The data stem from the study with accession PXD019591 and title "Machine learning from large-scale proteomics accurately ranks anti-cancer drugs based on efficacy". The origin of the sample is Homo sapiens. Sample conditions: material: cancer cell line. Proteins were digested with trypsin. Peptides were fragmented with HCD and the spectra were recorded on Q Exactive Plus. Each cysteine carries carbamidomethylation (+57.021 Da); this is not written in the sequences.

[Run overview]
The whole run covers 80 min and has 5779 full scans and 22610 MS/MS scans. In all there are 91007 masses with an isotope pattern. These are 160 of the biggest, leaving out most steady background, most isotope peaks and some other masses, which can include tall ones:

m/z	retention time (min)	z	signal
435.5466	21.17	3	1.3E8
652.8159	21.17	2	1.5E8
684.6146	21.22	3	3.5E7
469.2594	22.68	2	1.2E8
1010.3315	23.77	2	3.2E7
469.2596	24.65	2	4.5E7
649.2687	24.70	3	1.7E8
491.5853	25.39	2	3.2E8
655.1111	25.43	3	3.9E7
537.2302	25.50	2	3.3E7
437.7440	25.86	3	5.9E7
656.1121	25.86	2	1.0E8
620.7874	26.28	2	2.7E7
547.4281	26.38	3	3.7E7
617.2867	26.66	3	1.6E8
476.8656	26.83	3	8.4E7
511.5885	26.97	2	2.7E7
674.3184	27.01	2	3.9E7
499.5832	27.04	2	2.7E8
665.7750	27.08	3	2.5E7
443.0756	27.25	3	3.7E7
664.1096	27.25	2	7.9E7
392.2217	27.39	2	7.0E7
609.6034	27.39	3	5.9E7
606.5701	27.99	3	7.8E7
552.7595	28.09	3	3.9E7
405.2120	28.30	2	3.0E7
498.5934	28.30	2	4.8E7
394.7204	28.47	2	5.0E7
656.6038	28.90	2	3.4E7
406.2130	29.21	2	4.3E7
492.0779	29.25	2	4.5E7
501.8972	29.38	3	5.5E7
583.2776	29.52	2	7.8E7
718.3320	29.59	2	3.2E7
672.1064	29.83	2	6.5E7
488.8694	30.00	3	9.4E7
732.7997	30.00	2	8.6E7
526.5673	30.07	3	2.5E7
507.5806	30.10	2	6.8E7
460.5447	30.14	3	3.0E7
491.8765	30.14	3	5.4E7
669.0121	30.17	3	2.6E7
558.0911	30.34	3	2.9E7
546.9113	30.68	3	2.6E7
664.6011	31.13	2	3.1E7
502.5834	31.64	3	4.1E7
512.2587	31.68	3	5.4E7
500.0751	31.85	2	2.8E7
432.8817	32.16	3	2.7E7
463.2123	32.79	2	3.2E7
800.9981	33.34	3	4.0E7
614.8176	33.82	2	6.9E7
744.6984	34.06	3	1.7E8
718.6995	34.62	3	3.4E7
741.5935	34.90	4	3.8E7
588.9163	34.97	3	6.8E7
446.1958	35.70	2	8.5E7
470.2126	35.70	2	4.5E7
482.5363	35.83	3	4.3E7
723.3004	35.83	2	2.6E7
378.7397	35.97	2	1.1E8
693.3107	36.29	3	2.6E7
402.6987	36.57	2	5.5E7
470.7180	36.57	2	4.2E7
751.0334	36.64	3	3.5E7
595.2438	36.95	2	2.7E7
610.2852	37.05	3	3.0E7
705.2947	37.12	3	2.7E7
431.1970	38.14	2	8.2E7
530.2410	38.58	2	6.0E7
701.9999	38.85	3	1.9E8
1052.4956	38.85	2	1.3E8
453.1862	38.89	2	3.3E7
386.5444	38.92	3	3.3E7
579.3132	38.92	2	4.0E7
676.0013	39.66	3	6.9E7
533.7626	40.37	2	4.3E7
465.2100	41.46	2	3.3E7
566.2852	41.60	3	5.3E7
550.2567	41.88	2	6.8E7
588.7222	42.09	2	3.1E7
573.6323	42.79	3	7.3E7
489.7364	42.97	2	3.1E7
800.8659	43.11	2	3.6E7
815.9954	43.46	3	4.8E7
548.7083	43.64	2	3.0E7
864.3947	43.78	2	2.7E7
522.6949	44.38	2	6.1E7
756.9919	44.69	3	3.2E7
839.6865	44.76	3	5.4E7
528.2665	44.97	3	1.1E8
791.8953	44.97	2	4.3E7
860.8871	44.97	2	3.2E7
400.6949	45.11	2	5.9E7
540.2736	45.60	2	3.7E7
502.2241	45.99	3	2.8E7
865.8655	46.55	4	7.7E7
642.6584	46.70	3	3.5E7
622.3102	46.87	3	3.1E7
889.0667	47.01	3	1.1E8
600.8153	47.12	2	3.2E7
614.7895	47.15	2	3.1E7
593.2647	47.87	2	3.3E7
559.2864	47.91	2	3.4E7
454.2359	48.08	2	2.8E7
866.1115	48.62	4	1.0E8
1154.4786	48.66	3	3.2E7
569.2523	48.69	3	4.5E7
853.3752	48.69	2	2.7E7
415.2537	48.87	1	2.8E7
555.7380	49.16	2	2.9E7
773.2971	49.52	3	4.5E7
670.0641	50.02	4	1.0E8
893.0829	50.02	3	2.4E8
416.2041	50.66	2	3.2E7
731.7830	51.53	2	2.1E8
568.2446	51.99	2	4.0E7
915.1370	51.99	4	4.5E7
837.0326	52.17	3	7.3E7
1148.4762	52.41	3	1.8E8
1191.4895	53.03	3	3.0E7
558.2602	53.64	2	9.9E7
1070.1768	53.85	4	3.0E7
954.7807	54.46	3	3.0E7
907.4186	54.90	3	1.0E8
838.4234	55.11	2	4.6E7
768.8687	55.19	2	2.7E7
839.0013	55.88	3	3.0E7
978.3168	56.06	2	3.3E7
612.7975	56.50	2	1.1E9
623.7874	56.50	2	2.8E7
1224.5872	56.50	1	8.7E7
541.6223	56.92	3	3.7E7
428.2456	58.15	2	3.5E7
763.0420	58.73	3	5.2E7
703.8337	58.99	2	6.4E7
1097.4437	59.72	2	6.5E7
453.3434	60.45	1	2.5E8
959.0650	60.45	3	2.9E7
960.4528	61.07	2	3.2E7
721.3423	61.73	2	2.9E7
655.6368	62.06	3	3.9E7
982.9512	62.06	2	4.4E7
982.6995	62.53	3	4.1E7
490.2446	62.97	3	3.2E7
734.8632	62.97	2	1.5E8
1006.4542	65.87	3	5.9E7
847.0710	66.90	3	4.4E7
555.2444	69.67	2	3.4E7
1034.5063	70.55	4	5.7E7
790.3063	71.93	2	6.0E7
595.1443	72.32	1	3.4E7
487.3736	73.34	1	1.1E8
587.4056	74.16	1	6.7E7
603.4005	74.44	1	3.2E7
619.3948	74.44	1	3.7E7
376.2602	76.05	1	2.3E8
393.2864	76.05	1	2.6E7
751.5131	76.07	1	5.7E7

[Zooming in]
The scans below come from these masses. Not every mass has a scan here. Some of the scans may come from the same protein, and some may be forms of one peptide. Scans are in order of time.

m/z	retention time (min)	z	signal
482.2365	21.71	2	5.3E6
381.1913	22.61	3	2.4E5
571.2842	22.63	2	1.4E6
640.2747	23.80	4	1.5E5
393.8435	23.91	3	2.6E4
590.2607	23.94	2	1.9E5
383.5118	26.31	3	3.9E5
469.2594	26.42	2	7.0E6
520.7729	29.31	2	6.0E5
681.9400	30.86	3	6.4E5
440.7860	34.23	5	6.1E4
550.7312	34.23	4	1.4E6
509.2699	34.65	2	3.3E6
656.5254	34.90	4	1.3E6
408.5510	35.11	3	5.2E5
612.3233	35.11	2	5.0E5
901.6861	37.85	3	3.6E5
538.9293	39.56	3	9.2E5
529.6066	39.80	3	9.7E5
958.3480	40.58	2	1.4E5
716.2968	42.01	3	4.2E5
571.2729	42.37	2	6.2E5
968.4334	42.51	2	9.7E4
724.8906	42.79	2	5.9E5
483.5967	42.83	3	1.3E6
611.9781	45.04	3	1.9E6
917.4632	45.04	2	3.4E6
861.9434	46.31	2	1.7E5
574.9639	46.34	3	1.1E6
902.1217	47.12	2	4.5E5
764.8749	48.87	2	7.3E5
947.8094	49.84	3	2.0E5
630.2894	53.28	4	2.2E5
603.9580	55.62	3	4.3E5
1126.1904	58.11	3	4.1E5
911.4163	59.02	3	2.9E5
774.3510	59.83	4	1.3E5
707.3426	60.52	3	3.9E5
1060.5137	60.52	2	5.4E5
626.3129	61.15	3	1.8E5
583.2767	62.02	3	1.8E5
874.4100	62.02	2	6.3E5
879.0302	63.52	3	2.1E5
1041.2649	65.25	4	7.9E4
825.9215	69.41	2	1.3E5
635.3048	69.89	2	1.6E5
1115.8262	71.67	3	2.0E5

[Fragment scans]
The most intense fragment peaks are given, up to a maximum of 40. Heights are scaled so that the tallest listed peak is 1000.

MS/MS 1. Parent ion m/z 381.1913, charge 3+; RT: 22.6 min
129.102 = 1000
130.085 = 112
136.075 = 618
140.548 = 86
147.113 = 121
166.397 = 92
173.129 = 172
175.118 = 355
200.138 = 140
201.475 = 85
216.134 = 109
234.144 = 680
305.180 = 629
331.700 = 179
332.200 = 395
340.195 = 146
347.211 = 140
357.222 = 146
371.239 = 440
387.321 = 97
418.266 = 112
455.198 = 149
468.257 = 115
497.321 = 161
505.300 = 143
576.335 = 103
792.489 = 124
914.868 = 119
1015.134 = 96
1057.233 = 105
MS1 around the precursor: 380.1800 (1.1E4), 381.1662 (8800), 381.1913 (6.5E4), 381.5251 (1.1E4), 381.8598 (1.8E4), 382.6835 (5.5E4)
Ranking:
* KAS(ph)AQASLASK (firm)
Source protein: Pericentriolar material 1 protein (PCM1, Q15154)
Fragment ions: 129.102 -> y1-H2O, 130.085 -> y1-NH3, 147.113 -> y1, 200.138 -> b2, 216.134 -> y2-H2O, 234.144 -> y2, 305.180 -> y3, 340.195 -> b4-H3PO4, 418.266 -> y4, 468.257 -> b5-H3PO4, 505.300 -> y5, 576.335 -> y6

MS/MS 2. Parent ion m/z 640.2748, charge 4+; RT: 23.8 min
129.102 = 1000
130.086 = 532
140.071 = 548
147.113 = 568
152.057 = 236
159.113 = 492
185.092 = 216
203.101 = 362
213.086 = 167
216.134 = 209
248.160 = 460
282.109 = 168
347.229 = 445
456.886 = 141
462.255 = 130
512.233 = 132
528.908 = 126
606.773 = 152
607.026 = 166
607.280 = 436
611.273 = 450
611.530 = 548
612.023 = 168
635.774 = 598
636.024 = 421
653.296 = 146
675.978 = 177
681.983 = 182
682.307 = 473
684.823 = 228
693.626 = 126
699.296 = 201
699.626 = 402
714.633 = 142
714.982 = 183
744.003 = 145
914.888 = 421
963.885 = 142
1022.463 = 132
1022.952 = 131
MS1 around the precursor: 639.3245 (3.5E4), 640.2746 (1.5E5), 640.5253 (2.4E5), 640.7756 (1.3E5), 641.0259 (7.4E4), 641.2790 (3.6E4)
Ranking:
* ETSVSKEDTDHEEKAS(ph)NEDVTK (good)
Source protein: PC4 and SFRS1-interacting protein (PSIP1, O75475)
Fragment ions: 129.102 -> y1-H2O, 130.086 -> y1-NH3, 147.113 -> y1, 203.101 -> a2, 213.086 -> b2-H2O, 216.134 -> internal-SK, 248.160 -> y2, 347.229 -> y3, 462.255 -> y4, 635.774 -> p-H2O++++, 636.024 -> p-NH3++++, 684.823 -> y12-H3PO4++, 714.633 -> y18+++, 914.888 -> y16-H3PO4++, 963.885 -> y16++, 1022.463 -> y18-H3PO4++

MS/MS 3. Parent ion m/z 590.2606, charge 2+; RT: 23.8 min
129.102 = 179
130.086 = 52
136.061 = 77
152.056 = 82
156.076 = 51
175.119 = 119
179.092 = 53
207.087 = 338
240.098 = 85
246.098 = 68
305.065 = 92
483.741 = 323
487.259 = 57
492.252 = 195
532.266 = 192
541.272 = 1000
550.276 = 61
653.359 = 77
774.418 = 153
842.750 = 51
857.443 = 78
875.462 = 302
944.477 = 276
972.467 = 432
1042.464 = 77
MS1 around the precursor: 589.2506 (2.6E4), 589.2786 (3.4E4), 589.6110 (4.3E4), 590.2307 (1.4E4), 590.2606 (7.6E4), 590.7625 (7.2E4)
Ranking:
* HS(ph)TSSLSPQR (firm)
Source protein: Histone-lysine N-methyltransferase 2A (KMT2A, Q03164)
Fragment ions: 175.119 -> y1, 207.087 -> b2-H3PO4, 305.065 -> b2, 487.259 -> y4, 541.272 -> p-H3PO4++, 774.418 -> y7, 857.443 -> y8-H2O, 875.462 -> y8, 944.477 -> y9-H3PO4, 1042.464 -> y9

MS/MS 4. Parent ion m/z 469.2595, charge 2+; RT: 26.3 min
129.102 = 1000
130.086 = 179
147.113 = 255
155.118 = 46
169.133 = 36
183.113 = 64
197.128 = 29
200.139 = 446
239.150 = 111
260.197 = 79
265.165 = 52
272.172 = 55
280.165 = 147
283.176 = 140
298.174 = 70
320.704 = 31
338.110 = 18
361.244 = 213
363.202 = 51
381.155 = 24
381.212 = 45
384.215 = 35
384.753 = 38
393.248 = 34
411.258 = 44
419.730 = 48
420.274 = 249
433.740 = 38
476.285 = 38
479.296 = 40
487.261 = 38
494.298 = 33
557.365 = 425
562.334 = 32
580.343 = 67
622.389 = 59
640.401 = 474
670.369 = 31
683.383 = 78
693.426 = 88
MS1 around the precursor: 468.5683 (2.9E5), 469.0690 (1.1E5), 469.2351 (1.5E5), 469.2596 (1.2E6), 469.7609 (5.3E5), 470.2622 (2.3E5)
Ranking:
* AKT(ph)PVTLK (firm)
Source protein: Lamina-associated polypeptide 2, isoforms beta/gamma (TMPO, P42167)
Fragment ions: 129.102 -> y1-H2O, 130.086 -> y1-NH3, 147.113 -> y1, 169.133 -> internal-PV-CO, 183.113 -> b2-NH3, 197.128 -> internal-PV, 200.139 -> b2, 260.197 -> y2, 280.165 -> internal-PVT-H2O, 283.176 -> b3-H3PO4, 298.174 -> internal-PVT, 320.704 -> y6-H3PO4++, 361.244 -> y3, 381.155 -> b3, 384.753 -> y7-H3PO4++, 411.258 -> internal-PVTL, 420.274 -> p-H3PO4++, 433.740 -> y7++, 479.296 -> b5-H3PO4, 557.365 -> y5, 580.343 -> b6-H3PO4, 640.401 -> y6-H3PO4, 693.426 -> b7-H3PO4

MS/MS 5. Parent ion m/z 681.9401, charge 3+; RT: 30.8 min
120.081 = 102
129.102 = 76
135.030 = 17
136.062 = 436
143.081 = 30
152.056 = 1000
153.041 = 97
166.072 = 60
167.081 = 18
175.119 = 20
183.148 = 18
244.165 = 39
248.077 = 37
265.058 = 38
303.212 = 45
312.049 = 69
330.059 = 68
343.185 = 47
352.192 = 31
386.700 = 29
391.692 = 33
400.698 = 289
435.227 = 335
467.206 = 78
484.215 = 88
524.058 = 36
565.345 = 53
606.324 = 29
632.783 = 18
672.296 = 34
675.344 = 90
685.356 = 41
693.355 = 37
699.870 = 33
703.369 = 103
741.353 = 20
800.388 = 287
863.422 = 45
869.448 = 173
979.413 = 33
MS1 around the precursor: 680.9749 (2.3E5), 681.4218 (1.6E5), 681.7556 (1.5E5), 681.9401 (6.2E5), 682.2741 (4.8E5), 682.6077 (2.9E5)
Ranking:
* TS(ph)SKESS(ph)PIPS(ph)PTSDRK (speculative)
* TSSKES(ph)S(ph)PIPS(ph)PTSDRK (speculative)
* TSS(ph)KESS(ph)PIPS(ph)PTSDRK (speculative)
* T(ph)SSKESS(ph)PIPS(ph)PTSDRK (speculative)
Source protein: Spectrin beta chain, non-erythrocytic 1 (SPTBN1, Q01082), if the peptide is right
Fragment ions, taking the likeliest candidate: 129.102 -> y1-H2O, 303.212 -> y2, 343.185 -> y6-H2O++, 352.192 -> y6++, 386.700 -> y7-H3PO4++, 435.227 -> y8-H3PO4++, 484.215 -> y8++, 606.324 -> y5, 685.356 -> y6-H2O, 703.369 -> y6, 869.448 -> y8-H3PO4, 979.413 -> b9-H3PO4

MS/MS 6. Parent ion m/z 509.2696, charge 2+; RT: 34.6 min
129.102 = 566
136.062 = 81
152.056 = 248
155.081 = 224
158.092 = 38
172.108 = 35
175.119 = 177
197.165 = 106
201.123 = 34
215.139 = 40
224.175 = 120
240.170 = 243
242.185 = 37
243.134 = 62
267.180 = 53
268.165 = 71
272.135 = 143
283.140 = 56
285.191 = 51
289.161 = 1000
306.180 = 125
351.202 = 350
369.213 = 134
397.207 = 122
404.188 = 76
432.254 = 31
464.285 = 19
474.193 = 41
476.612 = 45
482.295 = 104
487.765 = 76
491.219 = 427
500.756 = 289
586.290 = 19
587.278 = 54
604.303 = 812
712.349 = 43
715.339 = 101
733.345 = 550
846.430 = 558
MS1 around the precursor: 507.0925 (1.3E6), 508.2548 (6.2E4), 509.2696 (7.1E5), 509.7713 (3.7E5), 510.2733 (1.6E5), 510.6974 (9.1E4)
Ranking:
* (carb)-KLELSDNR (good)
Source protein: Acidic leucine-rich nuclear phosphoprotein 32 family member A (ANP32A, P39687)
Fragment ions: 158.092 -> y1-NH3, 172.108 -> b1, 175.119 -> y1, 201.123 -> internal-LS, 215.139 -> internal-LE-CO, 243.134 -> internal-LE, 267.180 -> b2-H2O, 268.165 -> b2-NH3, 272.135 -> y2-NH3, 285.191 -> b2, 289.161 -> y2, 397.207 -> b3-NH3, 404.188 -> y3, 474.193 -> y4-NH3, 491.219 -> y4, 500.756 -> p-NH3++, 586.290 -> y5-H2O, 587.278 -> y5-NH3, 604.303 -> y5, 712.349 -> b6-NH3, 715.339 -> y6-H2O, 733.345 -> y6, 846.430 -> y7

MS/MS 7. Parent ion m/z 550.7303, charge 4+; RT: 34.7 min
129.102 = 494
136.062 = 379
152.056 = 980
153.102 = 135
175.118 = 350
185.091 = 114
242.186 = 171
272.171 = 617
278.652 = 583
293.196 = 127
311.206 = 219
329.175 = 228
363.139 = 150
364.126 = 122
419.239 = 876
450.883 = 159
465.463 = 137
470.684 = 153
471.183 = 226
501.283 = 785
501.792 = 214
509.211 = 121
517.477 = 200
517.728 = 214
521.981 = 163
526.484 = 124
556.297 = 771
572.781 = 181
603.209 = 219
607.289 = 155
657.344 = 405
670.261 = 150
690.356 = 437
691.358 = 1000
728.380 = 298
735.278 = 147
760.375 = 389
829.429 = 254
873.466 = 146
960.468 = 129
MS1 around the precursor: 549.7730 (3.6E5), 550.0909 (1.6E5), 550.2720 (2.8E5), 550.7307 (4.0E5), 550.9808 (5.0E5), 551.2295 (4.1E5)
Ranking:
* ENHGQADHS(ph)PSMTATHFPR (good)
Source protein: SH3 domain-binding protein 1 (SH3BP1, Q9Y3L3) (or a close relative)
Fragment ions: 175.118 -> y1, 185.091 -> internal-PS, 272.171 -> y2, 278.652 -> y4++, 329.175 -> y5++, 363.139 -> b3-H2O, 364.126 -> b3-NH3, 419.239 -> y3, 556.297 -> y4, 572.781 -> y10++, 607.289 -> y11-H3PO4++, 657.344 -> y5, 728.380 -> y6, 829.429 -> y7, 960.468 -> y8

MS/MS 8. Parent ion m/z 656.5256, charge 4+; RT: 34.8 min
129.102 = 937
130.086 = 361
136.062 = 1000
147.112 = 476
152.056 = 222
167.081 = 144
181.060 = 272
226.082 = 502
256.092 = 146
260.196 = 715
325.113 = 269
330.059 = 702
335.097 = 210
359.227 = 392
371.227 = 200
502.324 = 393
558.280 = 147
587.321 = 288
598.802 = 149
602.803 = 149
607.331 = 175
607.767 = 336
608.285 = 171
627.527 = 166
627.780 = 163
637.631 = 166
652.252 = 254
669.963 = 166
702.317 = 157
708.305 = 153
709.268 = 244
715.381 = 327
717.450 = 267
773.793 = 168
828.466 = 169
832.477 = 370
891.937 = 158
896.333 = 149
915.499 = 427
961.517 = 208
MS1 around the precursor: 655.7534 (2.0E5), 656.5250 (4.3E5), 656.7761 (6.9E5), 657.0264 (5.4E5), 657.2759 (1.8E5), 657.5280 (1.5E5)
Ranking:
* QNGS(ph)NDSDRYSDNEEDSKIELK (speculative)
* QNGSNDS(ph)DRYSDNEEDSKIELK (speculative)
* QNGSNDSDRYS(ph)DNEEDSKIELK (speculative)
* QNGSNDSDRY(ph)SDNEEDSKIELK (speculative)
Source protein: Lamina-associated polypeptide 2, isoforms beta/gamma (TMPO, P42167)
Fragment ions, taking the likeliest candidate: 129.102 -> y1-H2O, 130.086 -> y1-NH3, 147.112 -> y1, 226.082 -> b2-NH3, 260.196 -> y2, 359.227 -> y6++, 371.227 -> y3-H2O, 502.324 -> y4, 602.803 -> y10++, 717.450 -> y6, 832.477 -> y7, 961.517 -> y8

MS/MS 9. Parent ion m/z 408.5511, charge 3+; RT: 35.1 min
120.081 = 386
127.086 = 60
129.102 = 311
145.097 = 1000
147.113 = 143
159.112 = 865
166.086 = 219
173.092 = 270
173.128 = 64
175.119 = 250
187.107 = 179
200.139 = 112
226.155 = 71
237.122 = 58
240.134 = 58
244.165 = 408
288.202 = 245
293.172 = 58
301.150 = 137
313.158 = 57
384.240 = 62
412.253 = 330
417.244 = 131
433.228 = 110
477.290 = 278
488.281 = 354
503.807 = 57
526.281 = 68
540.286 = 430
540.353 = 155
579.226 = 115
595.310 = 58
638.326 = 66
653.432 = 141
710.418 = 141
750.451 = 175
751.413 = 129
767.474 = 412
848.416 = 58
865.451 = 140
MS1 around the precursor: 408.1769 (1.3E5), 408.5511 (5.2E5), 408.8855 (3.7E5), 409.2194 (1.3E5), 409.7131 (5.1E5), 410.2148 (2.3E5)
Ranking:
* TASVNLKVS(ph)PK (firm)
Source protein: PC4 and SFRS1-interacting protein (PSIP1, O75475)
Fragment ions: 129.102 -> y1-H2O, 145.097 -> a2, 147.113 -> y1, 159.112 -> internal-SV-CO, 173.092 -> b2, 187.107 -> internal-SV, 226.155 -> y2-H2O, 244.165 -> y2, 301.150 -> internal-SVN, 384.240 -> y7-H3PO4++, 412.253 -> y4-H3PO4, 433.228 -> y7++, 477.290 -> y9-H3PO4++, 526.281 -> y9++, 540.353 -> y5-H3PO4, 638.326 -> y5, 653.432 -> y6-H3PO4, 751.413 -> y6, 767.474 -> y7-H3PO4, 865.451 -> y7

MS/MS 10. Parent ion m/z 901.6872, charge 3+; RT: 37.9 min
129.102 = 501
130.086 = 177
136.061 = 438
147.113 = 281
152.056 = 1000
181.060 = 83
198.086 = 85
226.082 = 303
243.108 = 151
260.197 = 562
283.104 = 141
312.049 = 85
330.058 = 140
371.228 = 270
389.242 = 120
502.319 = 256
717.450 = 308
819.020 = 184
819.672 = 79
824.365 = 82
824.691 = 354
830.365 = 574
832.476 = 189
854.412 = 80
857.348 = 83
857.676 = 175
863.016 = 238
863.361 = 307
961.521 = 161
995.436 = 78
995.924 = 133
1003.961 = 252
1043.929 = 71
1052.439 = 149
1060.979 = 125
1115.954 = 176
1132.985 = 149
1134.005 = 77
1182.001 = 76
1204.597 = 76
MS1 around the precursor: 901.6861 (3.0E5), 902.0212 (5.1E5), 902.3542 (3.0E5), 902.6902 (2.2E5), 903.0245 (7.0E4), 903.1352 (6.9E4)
Ranking:
* QNGSNDS(ph)DRYS(ph)DNEEDSKIELK (fair)
* QNGS(ph)NDSDRYS(ph)DNEEDSKIELK (speculative)
* QNGSNDS(ph)DRY(ph)SDNEEDSKIELK (speculative)
Source protein: Lamina-associated polypeptide 2, isoforms beta/gamma (TMPO, P42167)
Fragment ions, taking the likeliest candidate: 129.102 -> y1-H2O, 130.086 -> y1-NH3, 147.113 -> y1, 226.082 -> b2-NH3, 243.108 -> b2, 260.197 -> y2, 283.104 -> b3-NH3, 371.228 -> y3-H2O, 389.242 -> y3, 502.319 -> y4, 717.450 -> y6, 832.476 -> y7, 854.412 -> y14-H3PO4++, 961.521 -> y8, 995.436 -> y16-H3PO4++, 1204.597 -> y10

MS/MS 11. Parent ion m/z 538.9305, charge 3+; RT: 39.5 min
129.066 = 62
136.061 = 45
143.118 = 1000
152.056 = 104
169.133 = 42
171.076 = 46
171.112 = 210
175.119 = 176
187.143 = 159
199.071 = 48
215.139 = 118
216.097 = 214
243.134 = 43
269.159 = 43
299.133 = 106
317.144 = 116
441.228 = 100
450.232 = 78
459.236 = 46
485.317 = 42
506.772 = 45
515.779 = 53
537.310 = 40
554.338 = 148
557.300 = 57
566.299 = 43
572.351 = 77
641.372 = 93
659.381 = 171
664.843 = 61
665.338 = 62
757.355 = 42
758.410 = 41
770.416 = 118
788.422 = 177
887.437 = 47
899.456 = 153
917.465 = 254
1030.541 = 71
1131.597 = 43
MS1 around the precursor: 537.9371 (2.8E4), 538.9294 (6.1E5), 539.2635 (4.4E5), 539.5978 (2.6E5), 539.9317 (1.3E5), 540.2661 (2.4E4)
Ranking:
* GITNTLEESSS(ph)LKR (good)
* GITNTLEESS(ph)SLKR (speculative)
Source protein: DNA excision repair protein ERCC-5 (ERCC5, P28715)
Fragment ions, taking the likeliest candidate: 143.118 -> a2, 171.112 -> b2, 175.119 -> y1, 187.143 -> internal-IT-CO, 215.139 -> internal-IT, 216.097 -> internal-TN, 243.134 -> internal-LE, 299.133 -> internal-TNT-H2O, 317.144 -> internal-TNT, 459.236 -> y8-H3PO4++, 485.317 -> y4-H3PO4, 515.779 -> y9-H3PO4++, 566.299 -> y10-H3PO4++, 572.351 -> y5-H3PO4, 659.381 -> y6-H3PO4, 757.355 -> y6, 788.422 -> y7-H3PO4, 917.465 -> y8-H3PO4, 1030.541 -> y9-H3PO4, 1131.597 -> y10-H3PO4

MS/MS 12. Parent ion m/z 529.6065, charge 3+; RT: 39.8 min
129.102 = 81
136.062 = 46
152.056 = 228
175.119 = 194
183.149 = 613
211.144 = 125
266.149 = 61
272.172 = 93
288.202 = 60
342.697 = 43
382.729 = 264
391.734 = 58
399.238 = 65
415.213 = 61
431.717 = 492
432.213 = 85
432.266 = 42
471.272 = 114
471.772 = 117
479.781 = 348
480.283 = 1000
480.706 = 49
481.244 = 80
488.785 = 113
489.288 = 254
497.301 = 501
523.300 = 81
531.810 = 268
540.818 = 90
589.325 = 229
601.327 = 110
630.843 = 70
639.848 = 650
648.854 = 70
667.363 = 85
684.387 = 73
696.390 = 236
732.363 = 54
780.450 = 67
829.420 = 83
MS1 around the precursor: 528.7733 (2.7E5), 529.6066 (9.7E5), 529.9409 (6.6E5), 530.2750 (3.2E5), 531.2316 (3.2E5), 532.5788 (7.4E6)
Ranking: unassigned

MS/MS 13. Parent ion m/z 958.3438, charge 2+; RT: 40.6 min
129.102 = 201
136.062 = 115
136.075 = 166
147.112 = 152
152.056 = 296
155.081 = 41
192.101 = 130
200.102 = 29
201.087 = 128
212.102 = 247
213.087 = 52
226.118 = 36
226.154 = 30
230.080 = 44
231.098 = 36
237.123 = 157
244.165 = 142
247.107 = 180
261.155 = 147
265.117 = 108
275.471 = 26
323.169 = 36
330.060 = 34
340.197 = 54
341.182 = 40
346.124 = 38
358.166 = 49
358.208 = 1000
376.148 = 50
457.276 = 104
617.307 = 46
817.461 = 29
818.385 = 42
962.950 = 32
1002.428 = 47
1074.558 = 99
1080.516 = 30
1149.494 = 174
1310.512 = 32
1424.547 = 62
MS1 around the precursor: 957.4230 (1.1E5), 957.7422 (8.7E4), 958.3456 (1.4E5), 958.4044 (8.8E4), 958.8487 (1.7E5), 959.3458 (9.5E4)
Ranking:
* YTEDCFS(ph)DSNCVPNK (good)
Source protein: Zinc finger protein 644 (ZNF644, Q9H582)
Fragment ions: 129.102 -> y1-H2O, 136.075 -> immonium Y, 147.112 -> y1, 212.102 -> internal-PN, 213.087 -> internal-TE-H2O, 231.098 -> internal-TE, 237.123 -> a2, 247.107 -> b2-H2O, 261.155 -> y2, 265.117 -> b2, 340.197 -> y3-H2O, 341.182 -> y3-NH3, 346.124 -> internal-TED, 358.208 -> y3, 376.148 -> b3-H2O, 457.276 -> y4, 617.307 -> y5, 818.385 -> y7, 1002.428 -> y9-H3PO4, 1149.494 -> y10-H3PO4, 1424.547 -> y12-H3PO4

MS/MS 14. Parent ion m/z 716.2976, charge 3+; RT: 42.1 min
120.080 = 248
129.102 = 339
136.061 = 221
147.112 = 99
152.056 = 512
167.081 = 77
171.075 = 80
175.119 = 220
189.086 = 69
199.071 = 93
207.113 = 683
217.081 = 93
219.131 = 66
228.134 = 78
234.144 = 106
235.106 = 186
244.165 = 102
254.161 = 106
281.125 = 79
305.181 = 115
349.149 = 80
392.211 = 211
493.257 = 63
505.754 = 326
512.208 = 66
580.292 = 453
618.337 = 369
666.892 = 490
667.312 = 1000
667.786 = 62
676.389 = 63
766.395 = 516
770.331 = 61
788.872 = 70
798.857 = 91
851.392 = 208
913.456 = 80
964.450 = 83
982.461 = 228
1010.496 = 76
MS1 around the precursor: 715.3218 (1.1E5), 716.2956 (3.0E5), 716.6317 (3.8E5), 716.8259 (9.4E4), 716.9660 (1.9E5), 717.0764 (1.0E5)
Ranking:
* SFNYS(ph)PNSSTSEVSSTSASK (fair)
* SFNYSPNS(ph)STSEVSSTSASK (speculative)
* SFNYSPNSS(ph)TSEVSSTSASK (speculative)
Source protein: Regulation of nuclear pre-mRNA domain-containing protein 2 (RPRD2, Q5VT52)
Fragment ions, taking the likeliest candidate: 120.080 -> immonium F, 129.102 -> y1-H2O, 147.112 -> y1, 171.075 -> internal-ST-H2O, 189.086 -> internal-ST, 199.071 -> internal-SE-H2O, 207.113 -> a2, 217.081 -> internal-SE, 234.144 -> y2, 235.106 -> b2, 305.181 -> y3, 349.149 -> b3, 392.211 -> y4, 493.257 -> y5, 512.208 -> b4, 580.292 -> y6, 667.312 -> y7, 766.395 -> y8, 964.450 -> y10-H2O, 982.461 -> y10

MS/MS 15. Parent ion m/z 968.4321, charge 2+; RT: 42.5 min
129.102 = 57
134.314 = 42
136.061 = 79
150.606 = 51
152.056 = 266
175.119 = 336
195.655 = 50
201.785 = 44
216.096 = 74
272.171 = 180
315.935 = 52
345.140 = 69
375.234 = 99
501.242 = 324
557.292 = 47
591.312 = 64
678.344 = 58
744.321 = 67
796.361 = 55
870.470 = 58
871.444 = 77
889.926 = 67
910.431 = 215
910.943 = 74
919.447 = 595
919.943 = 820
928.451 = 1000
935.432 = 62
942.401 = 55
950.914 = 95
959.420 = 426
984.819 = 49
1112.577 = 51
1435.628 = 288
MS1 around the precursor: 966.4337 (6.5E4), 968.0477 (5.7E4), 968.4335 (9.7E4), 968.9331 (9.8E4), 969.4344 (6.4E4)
Ranking:
* SQERPGNFY(ph)VSSESIR (good)
Source protein: Phosphoinositide 3-kinase adapter protein 1 (PIK3AP1, Q6ZUJ8)
Fragment ions: 175.119 -> y1, 216.096 -> b2, 345.140 -> b3, 375.234 -> y3, 501.242 -> b4, 591.312 -> y5, 678.344 -> y6, 796.361 -> y13++, 919.447 -> p-H3PO4++, 919.943 -> p-H3PO4++ 13C, 959.420 -> p-H2O++, 1435.628 -> y12

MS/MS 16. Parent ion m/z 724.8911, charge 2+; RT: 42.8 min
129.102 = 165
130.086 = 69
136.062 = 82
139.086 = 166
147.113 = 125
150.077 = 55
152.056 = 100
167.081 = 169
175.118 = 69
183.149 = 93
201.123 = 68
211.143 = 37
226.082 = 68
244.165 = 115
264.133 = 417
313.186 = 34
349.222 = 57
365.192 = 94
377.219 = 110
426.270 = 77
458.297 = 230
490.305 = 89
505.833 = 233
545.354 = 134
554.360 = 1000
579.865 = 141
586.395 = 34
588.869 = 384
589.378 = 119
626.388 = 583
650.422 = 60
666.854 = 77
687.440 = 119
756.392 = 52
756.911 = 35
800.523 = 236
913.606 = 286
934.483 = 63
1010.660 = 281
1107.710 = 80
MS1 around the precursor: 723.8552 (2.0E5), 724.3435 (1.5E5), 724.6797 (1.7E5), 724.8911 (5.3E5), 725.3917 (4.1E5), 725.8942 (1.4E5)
Ranking:
* SSS(ph)PPILTKPTLK (good)
* S(ph)SSPPILTKPTLK (speculative)
Source protein: Histone acetyltransferase KAT6A (KAT6A, Q92794)
Fragment ions, taking the likeliest candidate: 129.102 -> y1-H2O, 130.086 -> y1-NH3, 147.113 -> y1, 183.149 -> internal-PI-CO, 211.143 -> internal-PI, 458.297 -> y4, 505.833 -> y9++, 545.354 -> y10-H2O++, 554.360 -> y10++, 586.395 -> y5, 588.869 -> y11-H3PO4++, 650.422 -> internal-PPILTK, 687.440 -> y6, 800.523 -> y7, 913.606 -> y8, 1010.660 -> y9, 1107.710 -> y10

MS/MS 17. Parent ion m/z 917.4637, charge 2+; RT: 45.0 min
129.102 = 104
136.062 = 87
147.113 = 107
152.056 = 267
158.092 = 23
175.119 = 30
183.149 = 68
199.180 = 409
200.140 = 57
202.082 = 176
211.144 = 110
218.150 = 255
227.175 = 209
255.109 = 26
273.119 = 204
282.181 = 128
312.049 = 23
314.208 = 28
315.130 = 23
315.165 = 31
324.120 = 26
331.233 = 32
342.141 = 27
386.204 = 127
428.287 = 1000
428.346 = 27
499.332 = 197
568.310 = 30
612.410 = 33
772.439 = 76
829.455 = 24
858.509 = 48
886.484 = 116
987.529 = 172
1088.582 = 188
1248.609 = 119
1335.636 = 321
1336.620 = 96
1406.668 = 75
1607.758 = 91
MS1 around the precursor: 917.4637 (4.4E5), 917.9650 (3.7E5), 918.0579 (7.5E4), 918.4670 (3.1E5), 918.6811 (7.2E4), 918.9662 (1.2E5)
Ranking:
* IISNASCTTNCLAPLAK (firm)
Source protein: Glyceraldehyde-3-phosphate dehydrogenase (GAPDH, P04406)
Fragment ions: 129.102 -> y1-H2O, 147.113 -> y1, 183.149 -> internal-PL-CO, 199.180 -> a2, 200.140 -> y2-H2O, 202.082 -> internal-SN, 211.144 -> internal-PL, 218.150 -> y2, 227.175 -> b2, 255.109 -> internal-SNA-H2O, 273.119 -> internal-SNA, 282.181 -> internal-LAP, 314.208 -> b3, 315.165 -> internal-ISN, 331.233 -> y3, 386.204 -> internal-ISNA, 428.287 -> y4, 568.310 -> b6-H2O, 612.410 -> y6, 772.439 -> y7, 886.484 -> y8, 987.529 -> y9, 1088.582 -> y10, 1248.609 -> y11, 1335.636 -> y12, 1607.758 -> y15

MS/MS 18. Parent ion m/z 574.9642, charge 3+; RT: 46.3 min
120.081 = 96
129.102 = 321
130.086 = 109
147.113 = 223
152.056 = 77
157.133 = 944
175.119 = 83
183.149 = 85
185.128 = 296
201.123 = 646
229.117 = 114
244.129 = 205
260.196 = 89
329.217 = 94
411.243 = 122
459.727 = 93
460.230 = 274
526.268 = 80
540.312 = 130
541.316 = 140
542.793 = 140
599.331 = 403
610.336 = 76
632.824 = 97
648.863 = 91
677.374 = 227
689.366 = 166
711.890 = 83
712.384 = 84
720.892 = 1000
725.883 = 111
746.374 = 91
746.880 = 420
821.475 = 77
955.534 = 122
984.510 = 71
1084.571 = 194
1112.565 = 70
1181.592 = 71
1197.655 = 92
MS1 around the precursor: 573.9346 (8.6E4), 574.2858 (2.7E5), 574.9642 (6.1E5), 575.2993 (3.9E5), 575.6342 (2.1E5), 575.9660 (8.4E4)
Ranking:
* ALSGVLEQDRVQS(ph)LK (firm)
Source protein: Isoform 2 of HBS1-like protein (HBS1L, Q9Y450-2) (or a close relative)
Fragment ions: 129.102 -> y1-H2O, 130.086 -> y1-NH3, 147.113 -> y1, 157.133 -> a2, 185.128 -> b2, 201.123 -> internal-LS, 244.129 -> internal-SGV, 260.196 -> y2, 329.217 -> y3-H3PO4, 542.793 -> y9-H3PO4++, 599.331 -> y10-H3PO4++, 648.863 -> y11-H3PO4++, 677.374 -> y12-H3PO4++, 720.892 -> y13-H3PO4++, 955.534 -> y8-H3PO4, 1084.571 -> y9-H3PO4, 1197.655 -> y10-H3PO4

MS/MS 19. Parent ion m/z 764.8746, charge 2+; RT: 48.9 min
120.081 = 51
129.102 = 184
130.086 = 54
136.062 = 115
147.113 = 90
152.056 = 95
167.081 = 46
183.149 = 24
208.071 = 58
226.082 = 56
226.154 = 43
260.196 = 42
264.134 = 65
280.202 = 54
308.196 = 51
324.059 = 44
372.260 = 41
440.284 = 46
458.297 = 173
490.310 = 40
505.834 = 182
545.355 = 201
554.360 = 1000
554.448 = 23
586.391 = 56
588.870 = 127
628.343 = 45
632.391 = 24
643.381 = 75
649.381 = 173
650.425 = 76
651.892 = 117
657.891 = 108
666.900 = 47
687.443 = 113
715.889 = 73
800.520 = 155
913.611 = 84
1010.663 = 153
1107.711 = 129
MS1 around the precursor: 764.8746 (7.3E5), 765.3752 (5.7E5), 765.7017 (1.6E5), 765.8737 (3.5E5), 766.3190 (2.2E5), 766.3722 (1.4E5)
Against scan 16, this peptide measures about 79.97 Da heavier. Shared peaks include scan 16's y5, y6, y7, y8, y9, y9++, y10 and y10++.
Ranking:
* S(ph)SS(ph)PPILTKPTLK (fair)
* SS(ph)S(ph)PPILTKPTLK (speculative)
Source protein: Histone acetyltransferase KAT6A (KAT6A, Q92794)
Fragment ions, taking the likeliest candidate: 129.102 -> y1-H2O, 130.086 -> y1-NH3, 147.113 -> y1, 226.154 -> internal-KP, 260.196 -> y2, 308.196 -> internal-PPI, 324.059 -> b3-H3PO4, 440.284 -> y4-H2O, 458.297 -> y4, 505.834 -> y9++, 545.355 -> y10-H2O++, 554.360 -> y10++, 586.391 -> y5, 588.870 -> y11-H3PO4++, 632.391 -> y12-H3PO4++, 650.425 -> internal-PPILTK, 687.443 -> y6, 715.889 -> p-H3PO4++, 800.520 -> y7, 913.611 -> y8, 1010.663 -> y9, 1107.711 -> y10

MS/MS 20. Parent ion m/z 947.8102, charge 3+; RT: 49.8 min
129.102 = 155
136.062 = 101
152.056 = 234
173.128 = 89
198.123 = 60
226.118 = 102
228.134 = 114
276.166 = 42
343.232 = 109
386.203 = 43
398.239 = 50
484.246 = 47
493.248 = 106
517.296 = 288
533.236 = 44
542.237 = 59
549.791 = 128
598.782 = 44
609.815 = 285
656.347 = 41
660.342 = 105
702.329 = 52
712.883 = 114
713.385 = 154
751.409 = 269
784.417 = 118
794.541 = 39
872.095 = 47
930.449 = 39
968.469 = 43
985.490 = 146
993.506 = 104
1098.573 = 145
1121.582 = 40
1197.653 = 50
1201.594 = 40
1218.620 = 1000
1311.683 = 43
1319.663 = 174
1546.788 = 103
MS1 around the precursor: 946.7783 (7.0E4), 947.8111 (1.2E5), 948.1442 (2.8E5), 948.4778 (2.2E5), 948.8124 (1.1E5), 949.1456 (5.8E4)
Ranking:
* S(ph)ISKDSLASNIVNLTPQNQPHPTATK (tentative)
* SIS(ph)KDSLASNIVNLTPQNQPHPTATK (speculative)
* SISKDS(ph)LASNIVNLTPQNQPHPTATK (speculative)
Source protein: Calmodulin-regulated spectrin-associated protein 1 (CAMSAP1, Q5T5Y3)
Fragment ions, taking the likeliest candidate: 129.102 -> y1-H2O, 198.123 -> internal-PQ-CO, 226.118 -> internal-PQ, 228.134 -> internal-NI, 386.203 -> internal-LASN, 398.239 -> b4-H3PO4, 493.248 -> b10-H3PO4++, 517.296 -> y5, 533.236 -> b10-H2O++, 542.237 -> b10++, 549.791 -> b11-H3PO4++, 598.782 -> b11++, 609.815 -> y11++, 656.347 -> b13-H3PO4++, 660.342 -> y12++, 702.329 -> internal-PQNQPH, 712.883 -> b14-H3PO4++, 713.385 -> b7-H3PO4, 751.409 -> y7, 784.417 -> b8-H3PO4, 985.490 -> b10-H3PO4, 993.506 -> y9, 1098.573 -> b11-H3PO4, 1121.582 -> y10, 1197.653 -> b12-H3PO4, 1201.594 -> y11-NH3, 1218.620 -> y11, 1311.683 -> b13-H3PO4, 1319.663 -> y12, 1546.788 -> y14

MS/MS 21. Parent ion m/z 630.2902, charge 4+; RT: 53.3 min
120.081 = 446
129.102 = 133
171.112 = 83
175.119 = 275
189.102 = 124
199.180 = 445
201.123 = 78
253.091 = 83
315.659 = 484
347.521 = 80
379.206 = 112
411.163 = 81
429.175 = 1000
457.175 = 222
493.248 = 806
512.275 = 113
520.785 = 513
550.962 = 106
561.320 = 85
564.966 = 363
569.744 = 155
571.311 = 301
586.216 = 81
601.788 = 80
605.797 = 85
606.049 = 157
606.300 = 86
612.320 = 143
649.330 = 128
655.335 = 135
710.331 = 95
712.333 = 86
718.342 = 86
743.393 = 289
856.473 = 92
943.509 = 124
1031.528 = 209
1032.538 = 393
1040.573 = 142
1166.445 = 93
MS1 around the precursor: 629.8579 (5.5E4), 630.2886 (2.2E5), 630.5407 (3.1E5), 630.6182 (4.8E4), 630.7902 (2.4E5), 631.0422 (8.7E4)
Ranking:
* (pyro)-QES(ph)FEAEKDHITPSLLHNGFR (good)
* (pyro)-QESFEAEKDHIT(ph)PSLLHNGFR (speculative)
Source protein: Zinc finger protein 592 (ZNF592, Q92610)
Fragment ions, taking the likeliest candidate: 120.081 -> immonium F, 175.119 -> y1, 201.123 -> internal-SL, 253.091 -> internal-DH, 315.659 -> y5++, 347.521 -> y9+++, 379.206 -> y3, 457.175 -> b4-H3PO4, 493.248 -> y4, 512.275 -> y9-NH3++, 520.785 -> y9++, 571.311 -> y10++, 586.216 -> b5-H3PO4, 605.797 -> p-H3PO4++++, 606.049 -> p-H3PO4++++ 13C, 606.300 -> p-H3PO4++++ 13C2, 612.320 -> y16+++, 655.335 -> y17+++, 743.393 -> y6, 856.473 -> y7, 943.509 -> y8, 1040.573 -> y9

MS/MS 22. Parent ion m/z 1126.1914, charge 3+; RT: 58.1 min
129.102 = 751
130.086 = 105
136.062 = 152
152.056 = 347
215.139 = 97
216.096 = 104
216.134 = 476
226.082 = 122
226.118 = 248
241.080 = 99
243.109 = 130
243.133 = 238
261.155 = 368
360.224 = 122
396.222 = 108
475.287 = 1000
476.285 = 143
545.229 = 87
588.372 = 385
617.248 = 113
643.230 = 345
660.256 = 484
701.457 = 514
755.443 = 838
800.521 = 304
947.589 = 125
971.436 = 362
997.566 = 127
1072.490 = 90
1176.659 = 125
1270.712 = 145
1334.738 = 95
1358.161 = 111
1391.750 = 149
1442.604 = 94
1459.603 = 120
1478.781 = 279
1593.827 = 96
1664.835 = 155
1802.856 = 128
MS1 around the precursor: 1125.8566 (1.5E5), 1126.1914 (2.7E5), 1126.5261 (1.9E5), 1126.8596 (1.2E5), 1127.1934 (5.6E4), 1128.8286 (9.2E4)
Ranking:
* LESKPS(ph)NGDSSSINQSADSGGTDNFVLISQLK selected as M+1 (speculative)
* LESKPSNGDS(ph)SSINQSADSGGTDNFVLISQLK selected as M+1 (speculative)
* LESKPSNGDSS(ph)SINQSADSGGTDNFVLISQLK selected as M+1 (speculative)
* LESKPSNGDSSS(ph)INQSADSGGTDNFVLISQLK selected as M+1 (speculative)
Source protein: Protein FAM76B (FAM76B, Q5HYJ3), if the peptide is right
Fragment ions, taking the likeliest candidate: 129.102 -> y1-H2O, 130.086 -> y1-NH3, 215.139 -> a2, 216.096 -> internal-GGT, 243.133 -> b2, 475.287 -> y4, 588.372 -> y5, 701.457 -> y6, 800.521 -> y7, 947.589 -> y8, 1176.659 -> y10, 1334.738 -> y12, 1391.750 -> y13, 1478.781 -> y14, 1593.827 -> y15, 1664.835 -> y16

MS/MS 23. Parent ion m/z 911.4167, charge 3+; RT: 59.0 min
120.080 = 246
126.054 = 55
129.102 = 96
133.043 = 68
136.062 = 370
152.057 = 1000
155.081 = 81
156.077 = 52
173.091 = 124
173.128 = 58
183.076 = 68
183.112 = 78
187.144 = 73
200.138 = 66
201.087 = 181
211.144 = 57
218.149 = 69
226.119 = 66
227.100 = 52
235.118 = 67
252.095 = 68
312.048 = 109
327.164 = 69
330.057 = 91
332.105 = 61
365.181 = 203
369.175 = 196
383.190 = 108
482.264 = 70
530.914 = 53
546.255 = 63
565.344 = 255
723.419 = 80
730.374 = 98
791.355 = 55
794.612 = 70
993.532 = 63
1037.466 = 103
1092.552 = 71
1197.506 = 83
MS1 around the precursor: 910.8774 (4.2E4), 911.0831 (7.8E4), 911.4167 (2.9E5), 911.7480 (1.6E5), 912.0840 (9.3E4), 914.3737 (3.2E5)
Ranking:
* EALSVVSEDQSLFECAY(ph)GTPHLAK selected as M+1 (fair)
* EALSVVSEDQSLFECAYGT(ph)PHLAK selected as M+1 (speculative)
Source protein: Transcriptional regulator ERG (ERG, P11308)
Fragment ions, taking the likeliest candidate: 120.080 -> immonium F, 129.102 -> y1-H2O, 133.043 -> immonium C(cam), 173.091 -> a2, 183.076 -> b2-H2O, 200.138 -> y2-H2O, 201.087 -> b2, 218.149 -> y2, 332.105 -> internal-SED, 383.190 -> b4-H2O, 482.264 -> b5-H2O, 565.344 -> y5, 723.419 -> y7, 1037.466 -> y9, 1197.506 -> y10

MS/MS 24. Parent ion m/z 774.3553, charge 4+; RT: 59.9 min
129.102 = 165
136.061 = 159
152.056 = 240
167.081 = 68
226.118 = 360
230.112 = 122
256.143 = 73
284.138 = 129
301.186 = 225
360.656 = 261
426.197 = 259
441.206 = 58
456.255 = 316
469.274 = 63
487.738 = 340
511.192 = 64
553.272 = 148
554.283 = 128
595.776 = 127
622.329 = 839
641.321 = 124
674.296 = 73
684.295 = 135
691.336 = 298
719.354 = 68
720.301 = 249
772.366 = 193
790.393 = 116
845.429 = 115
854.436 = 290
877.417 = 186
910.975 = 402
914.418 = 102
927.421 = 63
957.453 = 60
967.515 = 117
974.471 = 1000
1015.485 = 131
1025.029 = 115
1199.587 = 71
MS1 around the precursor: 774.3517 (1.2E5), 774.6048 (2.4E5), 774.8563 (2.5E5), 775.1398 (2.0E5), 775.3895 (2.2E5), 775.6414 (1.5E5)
Ranking:
* S(ph)NSGLGGEVSGVMSKPNVDPQPWFQDGPK (fair)
* SNS(ph)GLGGEVSGVMSKPNVDPQPWFQDGPK (speculative)
Source protein: LIM domain-containing protein 1 (LIMD1, Q9UGP4)
Fragment ions, taking the likeliest candidate: 129.102 -> y1-H2O, 301.186 -> y3, 426.197 -> internal-PNVD, 441.206 -> b5-H3PO4, 487.738 -> y8++, 674.296 -> internal-PWFQD, 684.295 -> b8-H3PO4, 691.336 -> y6, 877.417 -> y7, 927.421 -> b11-H3PO4, 974.471 -> y8, 1199.587 -> y10

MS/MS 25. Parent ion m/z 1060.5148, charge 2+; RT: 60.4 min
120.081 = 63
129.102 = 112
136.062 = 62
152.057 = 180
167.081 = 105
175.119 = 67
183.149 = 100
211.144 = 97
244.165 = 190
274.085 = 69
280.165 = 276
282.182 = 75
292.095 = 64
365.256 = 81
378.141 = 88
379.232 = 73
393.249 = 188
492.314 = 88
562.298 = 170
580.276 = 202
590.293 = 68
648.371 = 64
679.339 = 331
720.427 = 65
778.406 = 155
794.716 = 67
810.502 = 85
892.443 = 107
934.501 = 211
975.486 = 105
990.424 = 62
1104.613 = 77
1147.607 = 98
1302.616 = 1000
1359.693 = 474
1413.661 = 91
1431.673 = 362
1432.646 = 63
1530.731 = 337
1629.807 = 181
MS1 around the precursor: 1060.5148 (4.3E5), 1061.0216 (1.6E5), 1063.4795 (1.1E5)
Ranking:
* LPS(ph)IVVEPTEGEVESGELR (firm)
Source protein: Protein LBH (LBH, Q53QV2)
Fragment ions: 175.119 -> y1, 183.149 -> a2, 211.144 -> b2, 280.165 -> b3-H3PO4, 378.141 -> b3, 393.249 -> b4-H3PO4, 492.314 -> b5-H3PO4, 562.298 -> a5, 590.293 -> b5, 720.427 -> b7-H3PO4, 975.486 -> y9, 1104.613 -> b11-H3PO4, 1302.616 -> y12, 1413.661 -> y13-H2O, 1431.673 -> y13, 1530.731 -> y14, 1629.807 -> y15

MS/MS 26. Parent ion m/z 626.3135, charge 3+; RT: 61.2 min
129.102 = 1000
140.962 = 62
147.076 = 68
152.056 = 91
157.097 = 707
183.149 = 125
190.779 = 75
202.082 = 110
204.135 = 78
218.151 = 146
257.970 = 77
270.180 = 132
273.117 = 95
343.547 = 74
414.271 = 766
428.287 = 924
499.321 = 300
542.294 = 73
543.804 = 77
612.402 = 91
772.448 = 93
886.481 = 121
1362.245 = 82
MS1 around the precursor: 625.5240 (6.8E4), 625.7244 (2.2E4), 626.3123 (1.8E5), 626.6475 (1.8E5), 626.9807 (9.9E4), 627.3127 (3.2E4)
Relative to scan 17, this peptide measures about 43.01 Da heavier. The peaks in common include that scan's y2, y4, y6, y7 and y8. Shifted by that mass: that scan's b2 to 270.180.
Ranking:
* (carb)-IISNASCTTNCLAPLAK (good)
Source protein: Glyceraldehyde-3-phosphate dehydrogenase (GAPDH, P04406)
Fragment ions: 129.102 -> a1, 157.097 -> b1, 202.082 -> internal-SN, 218.151 -> y2, 270.180 -> b2, 273.117 -> internal-SNA, 428.287 -> y4, 499.321 -> y5, 542.294 -> b5, 612.402 -> y6, 772.448 -> y7, 886.481 -> y8

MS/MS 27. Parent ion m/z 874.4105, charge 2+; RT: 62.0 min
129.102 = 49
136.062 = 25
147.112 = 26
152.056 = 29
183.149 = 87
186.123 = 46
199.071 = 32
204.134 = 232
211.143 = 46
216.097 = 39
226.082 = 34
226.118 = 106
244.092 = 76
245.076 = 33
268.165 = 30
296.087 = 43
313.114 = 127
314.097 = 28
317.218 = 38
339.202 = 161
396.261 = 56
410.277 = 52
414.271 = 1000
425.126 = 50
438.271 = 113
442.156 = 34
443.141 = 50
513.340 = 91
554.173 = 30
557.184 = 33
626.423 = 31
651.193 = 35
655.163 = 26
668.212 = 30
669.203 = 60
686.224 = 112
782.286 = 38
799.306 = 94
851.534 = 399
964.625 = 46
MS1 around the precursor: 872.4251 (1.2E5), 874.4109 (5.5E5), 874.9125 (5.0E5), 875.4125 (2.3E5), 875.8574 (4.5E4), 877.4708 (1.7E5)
Ranking:
* NES(ph)EDEIPQLVPIGK (firm)
Source protein: Ribosomal L1 domain-containing protein 1 (RSL1D1, O76021)
Fragment ions: 129.102 -> y1-H2O, 147.112 -> y1, 183.149 -> internal-IP-CO, 186.123 -> y2-H2O, 204.134 -> y2, 211.143 -> internal-IP, 216.097 -> a2, 226.082 -> b2-H2O, 226.118 -> internal-PQ, 244.092 -> b2, 245.076 -> internal-ED, 268.165 -> internal-PIG, 313.114 -> b3-H3PO4, 317.218 -> y3, 339.202 -> internal-IPQ, 396.261 -> y4-H2O, 414.271 -> y4, 438.271 -> internal-PQLV, 442.156 -> b4-H3PO4, 513.340 -> y5, 557.184 -> b5-H3PO4, 626.423 -> y6, 655.163 -> b5, 686.224 -> b6-H3PO4, 799.306 -> b7-H3PO4, 851.534 -> y8, 964.625 -> y9

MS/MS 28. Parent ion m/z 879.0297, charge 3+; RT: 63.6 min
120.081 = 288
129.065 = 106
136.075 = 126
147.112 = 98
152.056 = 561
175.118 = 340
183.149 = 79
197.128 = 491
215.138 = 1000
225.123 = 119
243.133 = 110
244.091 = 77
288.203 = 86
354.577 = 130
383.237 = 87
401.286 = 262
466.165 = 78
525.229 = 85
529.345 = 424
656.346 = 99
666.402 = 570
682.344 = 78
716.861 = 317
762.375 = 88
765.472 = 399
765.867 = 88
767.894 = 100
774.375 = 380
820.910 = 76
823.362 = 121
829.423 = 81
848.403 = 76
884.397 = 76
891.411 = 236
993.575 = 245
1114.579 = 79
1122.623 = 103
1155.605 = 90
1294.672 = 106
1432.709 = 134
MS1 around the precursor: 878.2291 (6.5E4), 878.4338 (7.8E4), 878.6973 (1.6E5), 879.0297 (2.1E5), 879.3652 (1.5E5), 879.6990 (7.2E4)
Ranking:
* EIENGNSFDS(ph)S(ph)GDELDVHQLLR selected as M+1 (good)
* EIENGNS(ph)FDSS(ph)GDELDVHQLLR selected as M+1 (speculative)
Source protein: Metastasis-associated in colon cancer protein 1 (MACC1, Q6ZN28)
Fragment ions, taking the likeliest candidate: 120.081 -> immonium F, 175.118 -> y1, 215.138 -> a2, 225.123 -> b2-H2O, 243.133 -> b2, 244.091 -> internal-EN, 288.203 -> y2, 383.237 -> y6++, 401.286 -> y3, 525.229 -> b5-H2O, 529.345 -> y4, 666.402 -> y5, 682.344 -> y12-H3PO4++, 765.472 -> y6, 823.362 -> y14-H3PO4++, 993.575 -> y8, 1122.623 -> y9, 1294.672 -> y11

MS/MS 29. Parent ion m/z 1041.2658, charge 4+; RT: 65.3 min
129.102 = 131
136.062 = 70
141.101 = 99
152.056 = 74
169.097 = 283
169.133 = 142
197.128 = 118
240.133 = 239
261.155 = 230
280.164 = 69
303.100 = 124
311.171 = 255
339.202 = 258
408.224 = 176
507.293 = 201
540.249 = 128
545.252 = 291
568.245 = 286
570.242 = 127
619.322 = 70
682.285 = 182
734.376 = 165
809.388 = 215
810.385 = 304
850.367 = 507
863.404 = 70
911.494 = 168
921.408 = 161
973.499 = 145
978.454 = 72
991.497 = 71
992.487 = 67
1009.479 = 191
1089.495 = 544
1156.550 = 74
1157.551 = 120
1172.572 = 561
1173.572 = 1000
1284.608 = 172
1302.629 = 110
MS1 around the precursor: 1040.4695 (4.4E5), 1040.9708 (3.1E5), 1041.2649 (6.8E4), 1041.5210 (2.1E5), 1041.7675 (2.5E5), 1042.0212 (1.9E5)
Ranking:
* GLVMQCSQLLVKPISADQMFVSAPVNSTAPAAPAPSSS(ph)PK (tentative)
* GLVMQCSQLLVKPISADQMFVSAPVNSTAPAAPAPSS(ph)SPK (speculative)
* GLVMQCSQLLVKPISADQMFVSAPVNSTAPAAPAPS(ph)SSPK (speculative)
Source protein: Zinc finger protein 592 (ZNF592, Q92610), if the peptide is right
Fragment ions, taking the likeliest candidate: 129.102 -> y1-H2O, 240.133 -> internal-APA, 311.171 -> internal-PVN, 408.224 -> internal-PAAPA, 545.252 -> y11++, 682.285 -> y6, 850.367 -> y8, 921.408 -> y9, 1089.495 -> y11

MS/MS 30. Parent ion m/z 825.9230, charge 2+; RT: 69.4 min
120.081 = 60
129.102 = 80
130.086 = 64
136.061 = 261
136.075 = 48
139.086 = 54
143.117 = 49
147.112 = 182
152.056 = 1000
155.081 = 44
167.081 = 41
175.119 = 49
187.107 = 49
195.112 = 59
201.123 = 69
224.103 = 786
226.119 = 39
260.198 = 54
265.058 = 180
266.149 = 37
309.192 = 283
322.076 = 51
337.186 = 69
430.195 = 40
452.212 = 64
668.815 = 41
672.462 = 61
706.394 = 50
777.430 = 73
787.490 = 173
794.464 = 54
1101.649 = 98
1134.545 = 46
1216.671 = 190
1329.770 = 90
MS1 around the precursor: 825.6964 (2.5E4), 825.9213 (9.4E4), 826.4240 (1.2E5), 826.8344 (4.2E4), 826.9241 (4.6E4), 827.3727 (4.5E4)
Ranking:
* S(ph)PGIDSNIDLSVLIK (firm)
Source protein: Isoform 2 of HBS1-like protein (HBS1L, Q9Y450-2)
Fragment ions: 129.102 -> y1-H2O, 130.086 -> y1-NH3, 147.112 -> y1, 155.081 -> internal-PG, 167.081 -> b2-H3PO4, 187.107 -> internal-SV, 201.123 -> internal-LS, 224.103 -> b3-H3PO4, 260.198 -> y2, 265.058 -> b2, 322.076 -> b3, 337.186 -> b4-H3PO4, 430.195 -> internal-IDSN, 452.212 -> b5-H3PO4, 672.462 -> y6, 787.490 -> y7, 1101.649 -> y10, 1216.671 -> y11, 1329.770 -> y12

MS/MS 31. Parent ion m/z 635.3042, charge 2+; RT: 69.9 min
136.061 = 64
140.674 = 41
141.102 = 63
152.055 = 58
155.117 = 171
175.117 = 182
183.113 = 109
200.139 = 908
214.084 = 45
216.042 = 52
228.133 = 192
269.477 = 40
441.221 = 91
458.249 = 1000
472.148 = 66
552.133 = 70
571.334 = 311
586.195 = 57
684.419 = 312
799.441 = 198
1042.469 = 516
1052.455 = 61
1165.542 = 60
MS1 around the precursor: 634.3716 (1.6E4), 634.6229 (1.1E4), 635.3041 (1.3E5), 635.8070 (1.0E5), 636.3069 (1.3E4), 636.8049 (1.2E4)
Ranking:
* NIY(ph)DILPWR (firm)
Source protein: Lymphocyte transmembrane adapter 1 (LAX1, Q8IWV1)
Fragment ions: 175.117 -> y1, 200.139 -> a2, 216.042 -> immonium Y(ph), 228.133 -> b2, 441.221 -> y3-NH3, 458.249 -> y3, 472.148 -> internal-IY(ph)D, 571.334 -> y4, 586.195 -> b4, 684.419 -> y5, 799.441 -> y6, 1042.469 -> y7

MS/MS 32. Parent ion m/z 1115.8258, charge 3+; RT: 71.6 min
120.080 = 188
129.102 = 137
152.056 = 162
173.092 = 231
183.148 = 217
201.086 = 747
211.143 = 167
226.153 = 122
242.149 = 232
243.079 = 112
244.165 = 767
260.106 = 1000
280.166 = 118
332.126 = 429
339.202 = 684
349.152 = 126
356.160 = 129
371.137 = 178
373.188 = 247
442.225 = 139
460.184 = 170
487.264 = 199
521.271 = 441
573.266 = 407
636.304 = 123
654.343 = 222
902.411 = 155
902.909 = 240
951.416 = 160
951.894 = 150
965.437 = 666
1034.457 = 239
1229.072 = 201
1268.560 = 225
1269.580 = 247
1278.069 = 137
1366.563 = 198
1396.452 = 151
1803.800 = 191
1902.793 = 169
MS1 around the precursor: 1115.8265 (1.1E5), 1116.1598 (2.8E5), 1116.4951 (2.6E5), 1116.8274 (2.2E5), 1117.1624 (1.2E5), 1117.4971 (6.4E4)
Ranking:
* AEMQLMSPLQISDPFGSFPHS(ph)PTMDNYPK (good)
Source protein: Early growth response protein 1 (EGR1, P18146)
Fragment ions: 120.080 -> immonium F, 129.102 -> y1-H2O, 173.092 -> a2, 183.148 -> internal-PL-CO, 201.086 -> b2, 211.143 -> internal-PL, 226.153 -> y2-H2O, 242.149 -> internal-QL, 244.165 -> y2, 260.106 -> internal-MQ, 332.126 -> b3, 339.202 -> internal-PLQ, 373.188 -> internal-MQL, 460.184 -> b4, 521.271 -> y4, 573.266 -> b5, 636.304 -> y5, 654.343 -> internal-PLQISD, 902.411 -> y16-H3PO4++, 902.909 -> y16-H3PO4++ 13C, 965.437 -> y8, 1034.457 -> y9-H3PO4, 1229.072 -> y22-H3PO4++, 1268.560 -> y11-H3PO4, 1278.069 -> y22++, 1366.563 -> y11, 1803.800 -> y16-H3PO4

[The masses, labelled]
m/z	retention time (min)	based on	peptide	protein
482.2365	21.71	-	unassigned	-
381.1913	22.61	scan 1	KAS(ph)AQASLASK	PCM1
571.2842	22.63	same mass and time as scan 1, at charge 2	KAS(ph)AQASLASK	PCM1
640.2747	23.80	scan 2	ETSVSKEDTDHEEKAS(ph)NEDVTK	PSIP1
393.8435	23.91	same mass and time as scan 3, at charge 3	HS(ph)TSSLSPQR	KMT2A
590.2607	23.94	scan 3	HS(ph)TSSLSPQR	KMT2A
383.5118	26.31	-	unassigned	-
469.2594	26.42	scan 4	AKT(ph)PVTLK	TMPO
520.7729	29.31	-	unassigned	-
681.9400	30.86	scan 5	TS(ph)SKESS(ph)PIPS(ph)PTSDRK (only a guess)	SPTBN1, if the peptide is right
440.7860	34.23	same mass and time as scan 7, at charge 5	ENHGQADHS(ph)PSMTATHFPR	SH3BP1 (or a close relative)
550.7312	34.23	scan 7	ENHGQADHS(ph)PSMTATHFPR	SH3BP1 (or a close relative)
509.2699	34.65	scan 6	(carb)-KLELSDNR	ANP32A
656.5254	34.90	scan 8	QNGS(ph)NDSDRYSDNEEDSKIELK (site uncertain)	TMPO
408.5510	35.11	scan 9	TASVNLKVS(ph)PK	PSIP1
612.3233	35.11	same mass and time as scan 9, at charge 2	TASVNLKVS(ph)PK	PSIP1
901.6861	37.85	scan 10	QNGSNDS(ph)DRYS(ph)DNEEDSKIELK (site uncertain)	TMPO
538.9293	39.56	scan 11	GITNTLEESSS(ph)LKR (site uncertain)	ERCC5
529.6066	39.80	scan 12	unassigned	-
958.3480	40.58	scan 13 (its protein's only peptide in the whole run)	YTEDCFS(ph)DSNCVPNK	ZNF644 (rests on one peptide)
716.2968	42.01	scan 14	SFNYS(ph)PNSSTSEVSSTSASK (site uncertain)	RPRD2
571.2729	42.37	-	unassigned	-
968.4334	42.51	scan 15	SQERPGNFY(ph)VSSESIR	PIK3AP1
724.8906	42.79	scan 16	SSS(ph)PPILTKPTLK (site uncertain)	KAT6A
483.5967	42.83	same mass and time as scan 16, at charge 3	SSS(ph)PPILTKPTLK (site uncertain)	KAT6A
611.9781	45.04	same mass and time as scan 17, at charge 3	IISNASCTTNCLAPLAK	GAPDH
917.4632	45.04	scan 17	IISNASCTTNCLAPLAK	GAPDH
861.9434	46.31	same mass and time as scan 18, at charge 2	ALSGVLEQDRVQS(ph)LK	HBS1L (or a close relative)
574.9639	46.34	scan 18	ALSGVLEQDRVQS(ph)LK	HBS1L (or a close relative)
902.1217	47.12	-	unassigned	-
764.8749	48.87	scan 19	S(ph)SS(ph)PPILTKPTLK (site uncertain)	KAT6A
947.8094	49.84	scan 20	S(ph)ISKDSLASNIVNLTPQNQPHPTATK (site uncertain)	CAMSAP1
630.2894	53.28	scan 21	(pyro)-QES(ph)FEAEKDHITPSLLHNGFR (site uncertain)	ZNF592
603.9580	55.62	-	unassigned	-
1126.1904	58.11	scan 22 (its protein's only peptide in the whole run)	LESKPS(ph)NGDSSSINQSADSGGTDNFVLISQLK selected as M+1 (only a guess)	FAM76B, if the peptide is right (rests on one peptide)
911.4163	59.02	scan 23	EALSVVSEDQSLFECAY(ph)GTPHLAK selected as M+1 (site uncertain)	ERG
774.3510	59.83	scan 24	S(ph)NSGLGGEVSGVMSKPNVDPQPWFQDGPK (site uncertain)	LIMD1
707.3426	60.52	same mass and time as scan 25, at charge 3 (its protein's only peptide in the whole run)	LPS(ph)IVVEPTEGEVESGELR	LBH (rests on one peptide)
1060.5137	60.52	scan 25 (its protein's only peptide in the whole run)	LPS(ph)IVVEPTEGEVESGELR	LBH (rests on one peptide)
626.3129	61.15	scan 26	(carb)-IISNASCTTNCLAPLAK	GAPDH
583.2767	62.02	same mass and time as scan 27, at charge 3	NES(ph)EDEIPQLVPIGK	RSL1D1
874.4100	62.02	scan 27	NES(ph)EDEIPQLVPIGK	RSL1D1
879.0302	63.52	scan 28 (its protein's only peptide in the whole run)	EIENGNSFDS(ph)S(ph)GDELDVHQLLR selected as M+1 (site uncertain)	MACC1 (rests on one peptide)
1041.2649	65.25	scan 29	GLVMQCSQLLVKPISADQMFVSAPVNSTAPAAPAPSSS(ph)PK (only a guess)	ZNF592, if the peptide is right
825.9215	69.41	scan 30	S(ph)PGIDSNIDLSVLIK	HBS1L
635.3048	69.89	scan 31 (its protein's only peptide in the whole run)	NIY(ph)DILPWR	LAX1 (rests on one peptide)
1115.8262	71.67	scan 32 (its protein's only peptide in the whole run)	AEMQLMSPLQISDPFGSFPHS(ph)PTMDNYPK	EGR1 (rests on one peptide)

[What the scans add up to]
- Scans 2 and 9: 2 peptides of PC4 and SFRS1-interacting protein (PSIP1, O75475). These scans cover residues 114-135 and 169-179 of its 530 residues.
- Scans 4, 8 and 10: 2 peptides of Lamina-associated polypeptide 2, isoforms beta/gamma (TMPO, P42167). These scans cover residues 174-195 and 206-213 of its 454 residues.
- Scans 18 and 30: 2 peptides of Isoform 2 of HBS1-like protein (HBS1L, Q9Y450-2). These scans cover residues 115-129 and 483-497 of its 632 residues. 1 of the peptides could also come from a close relative.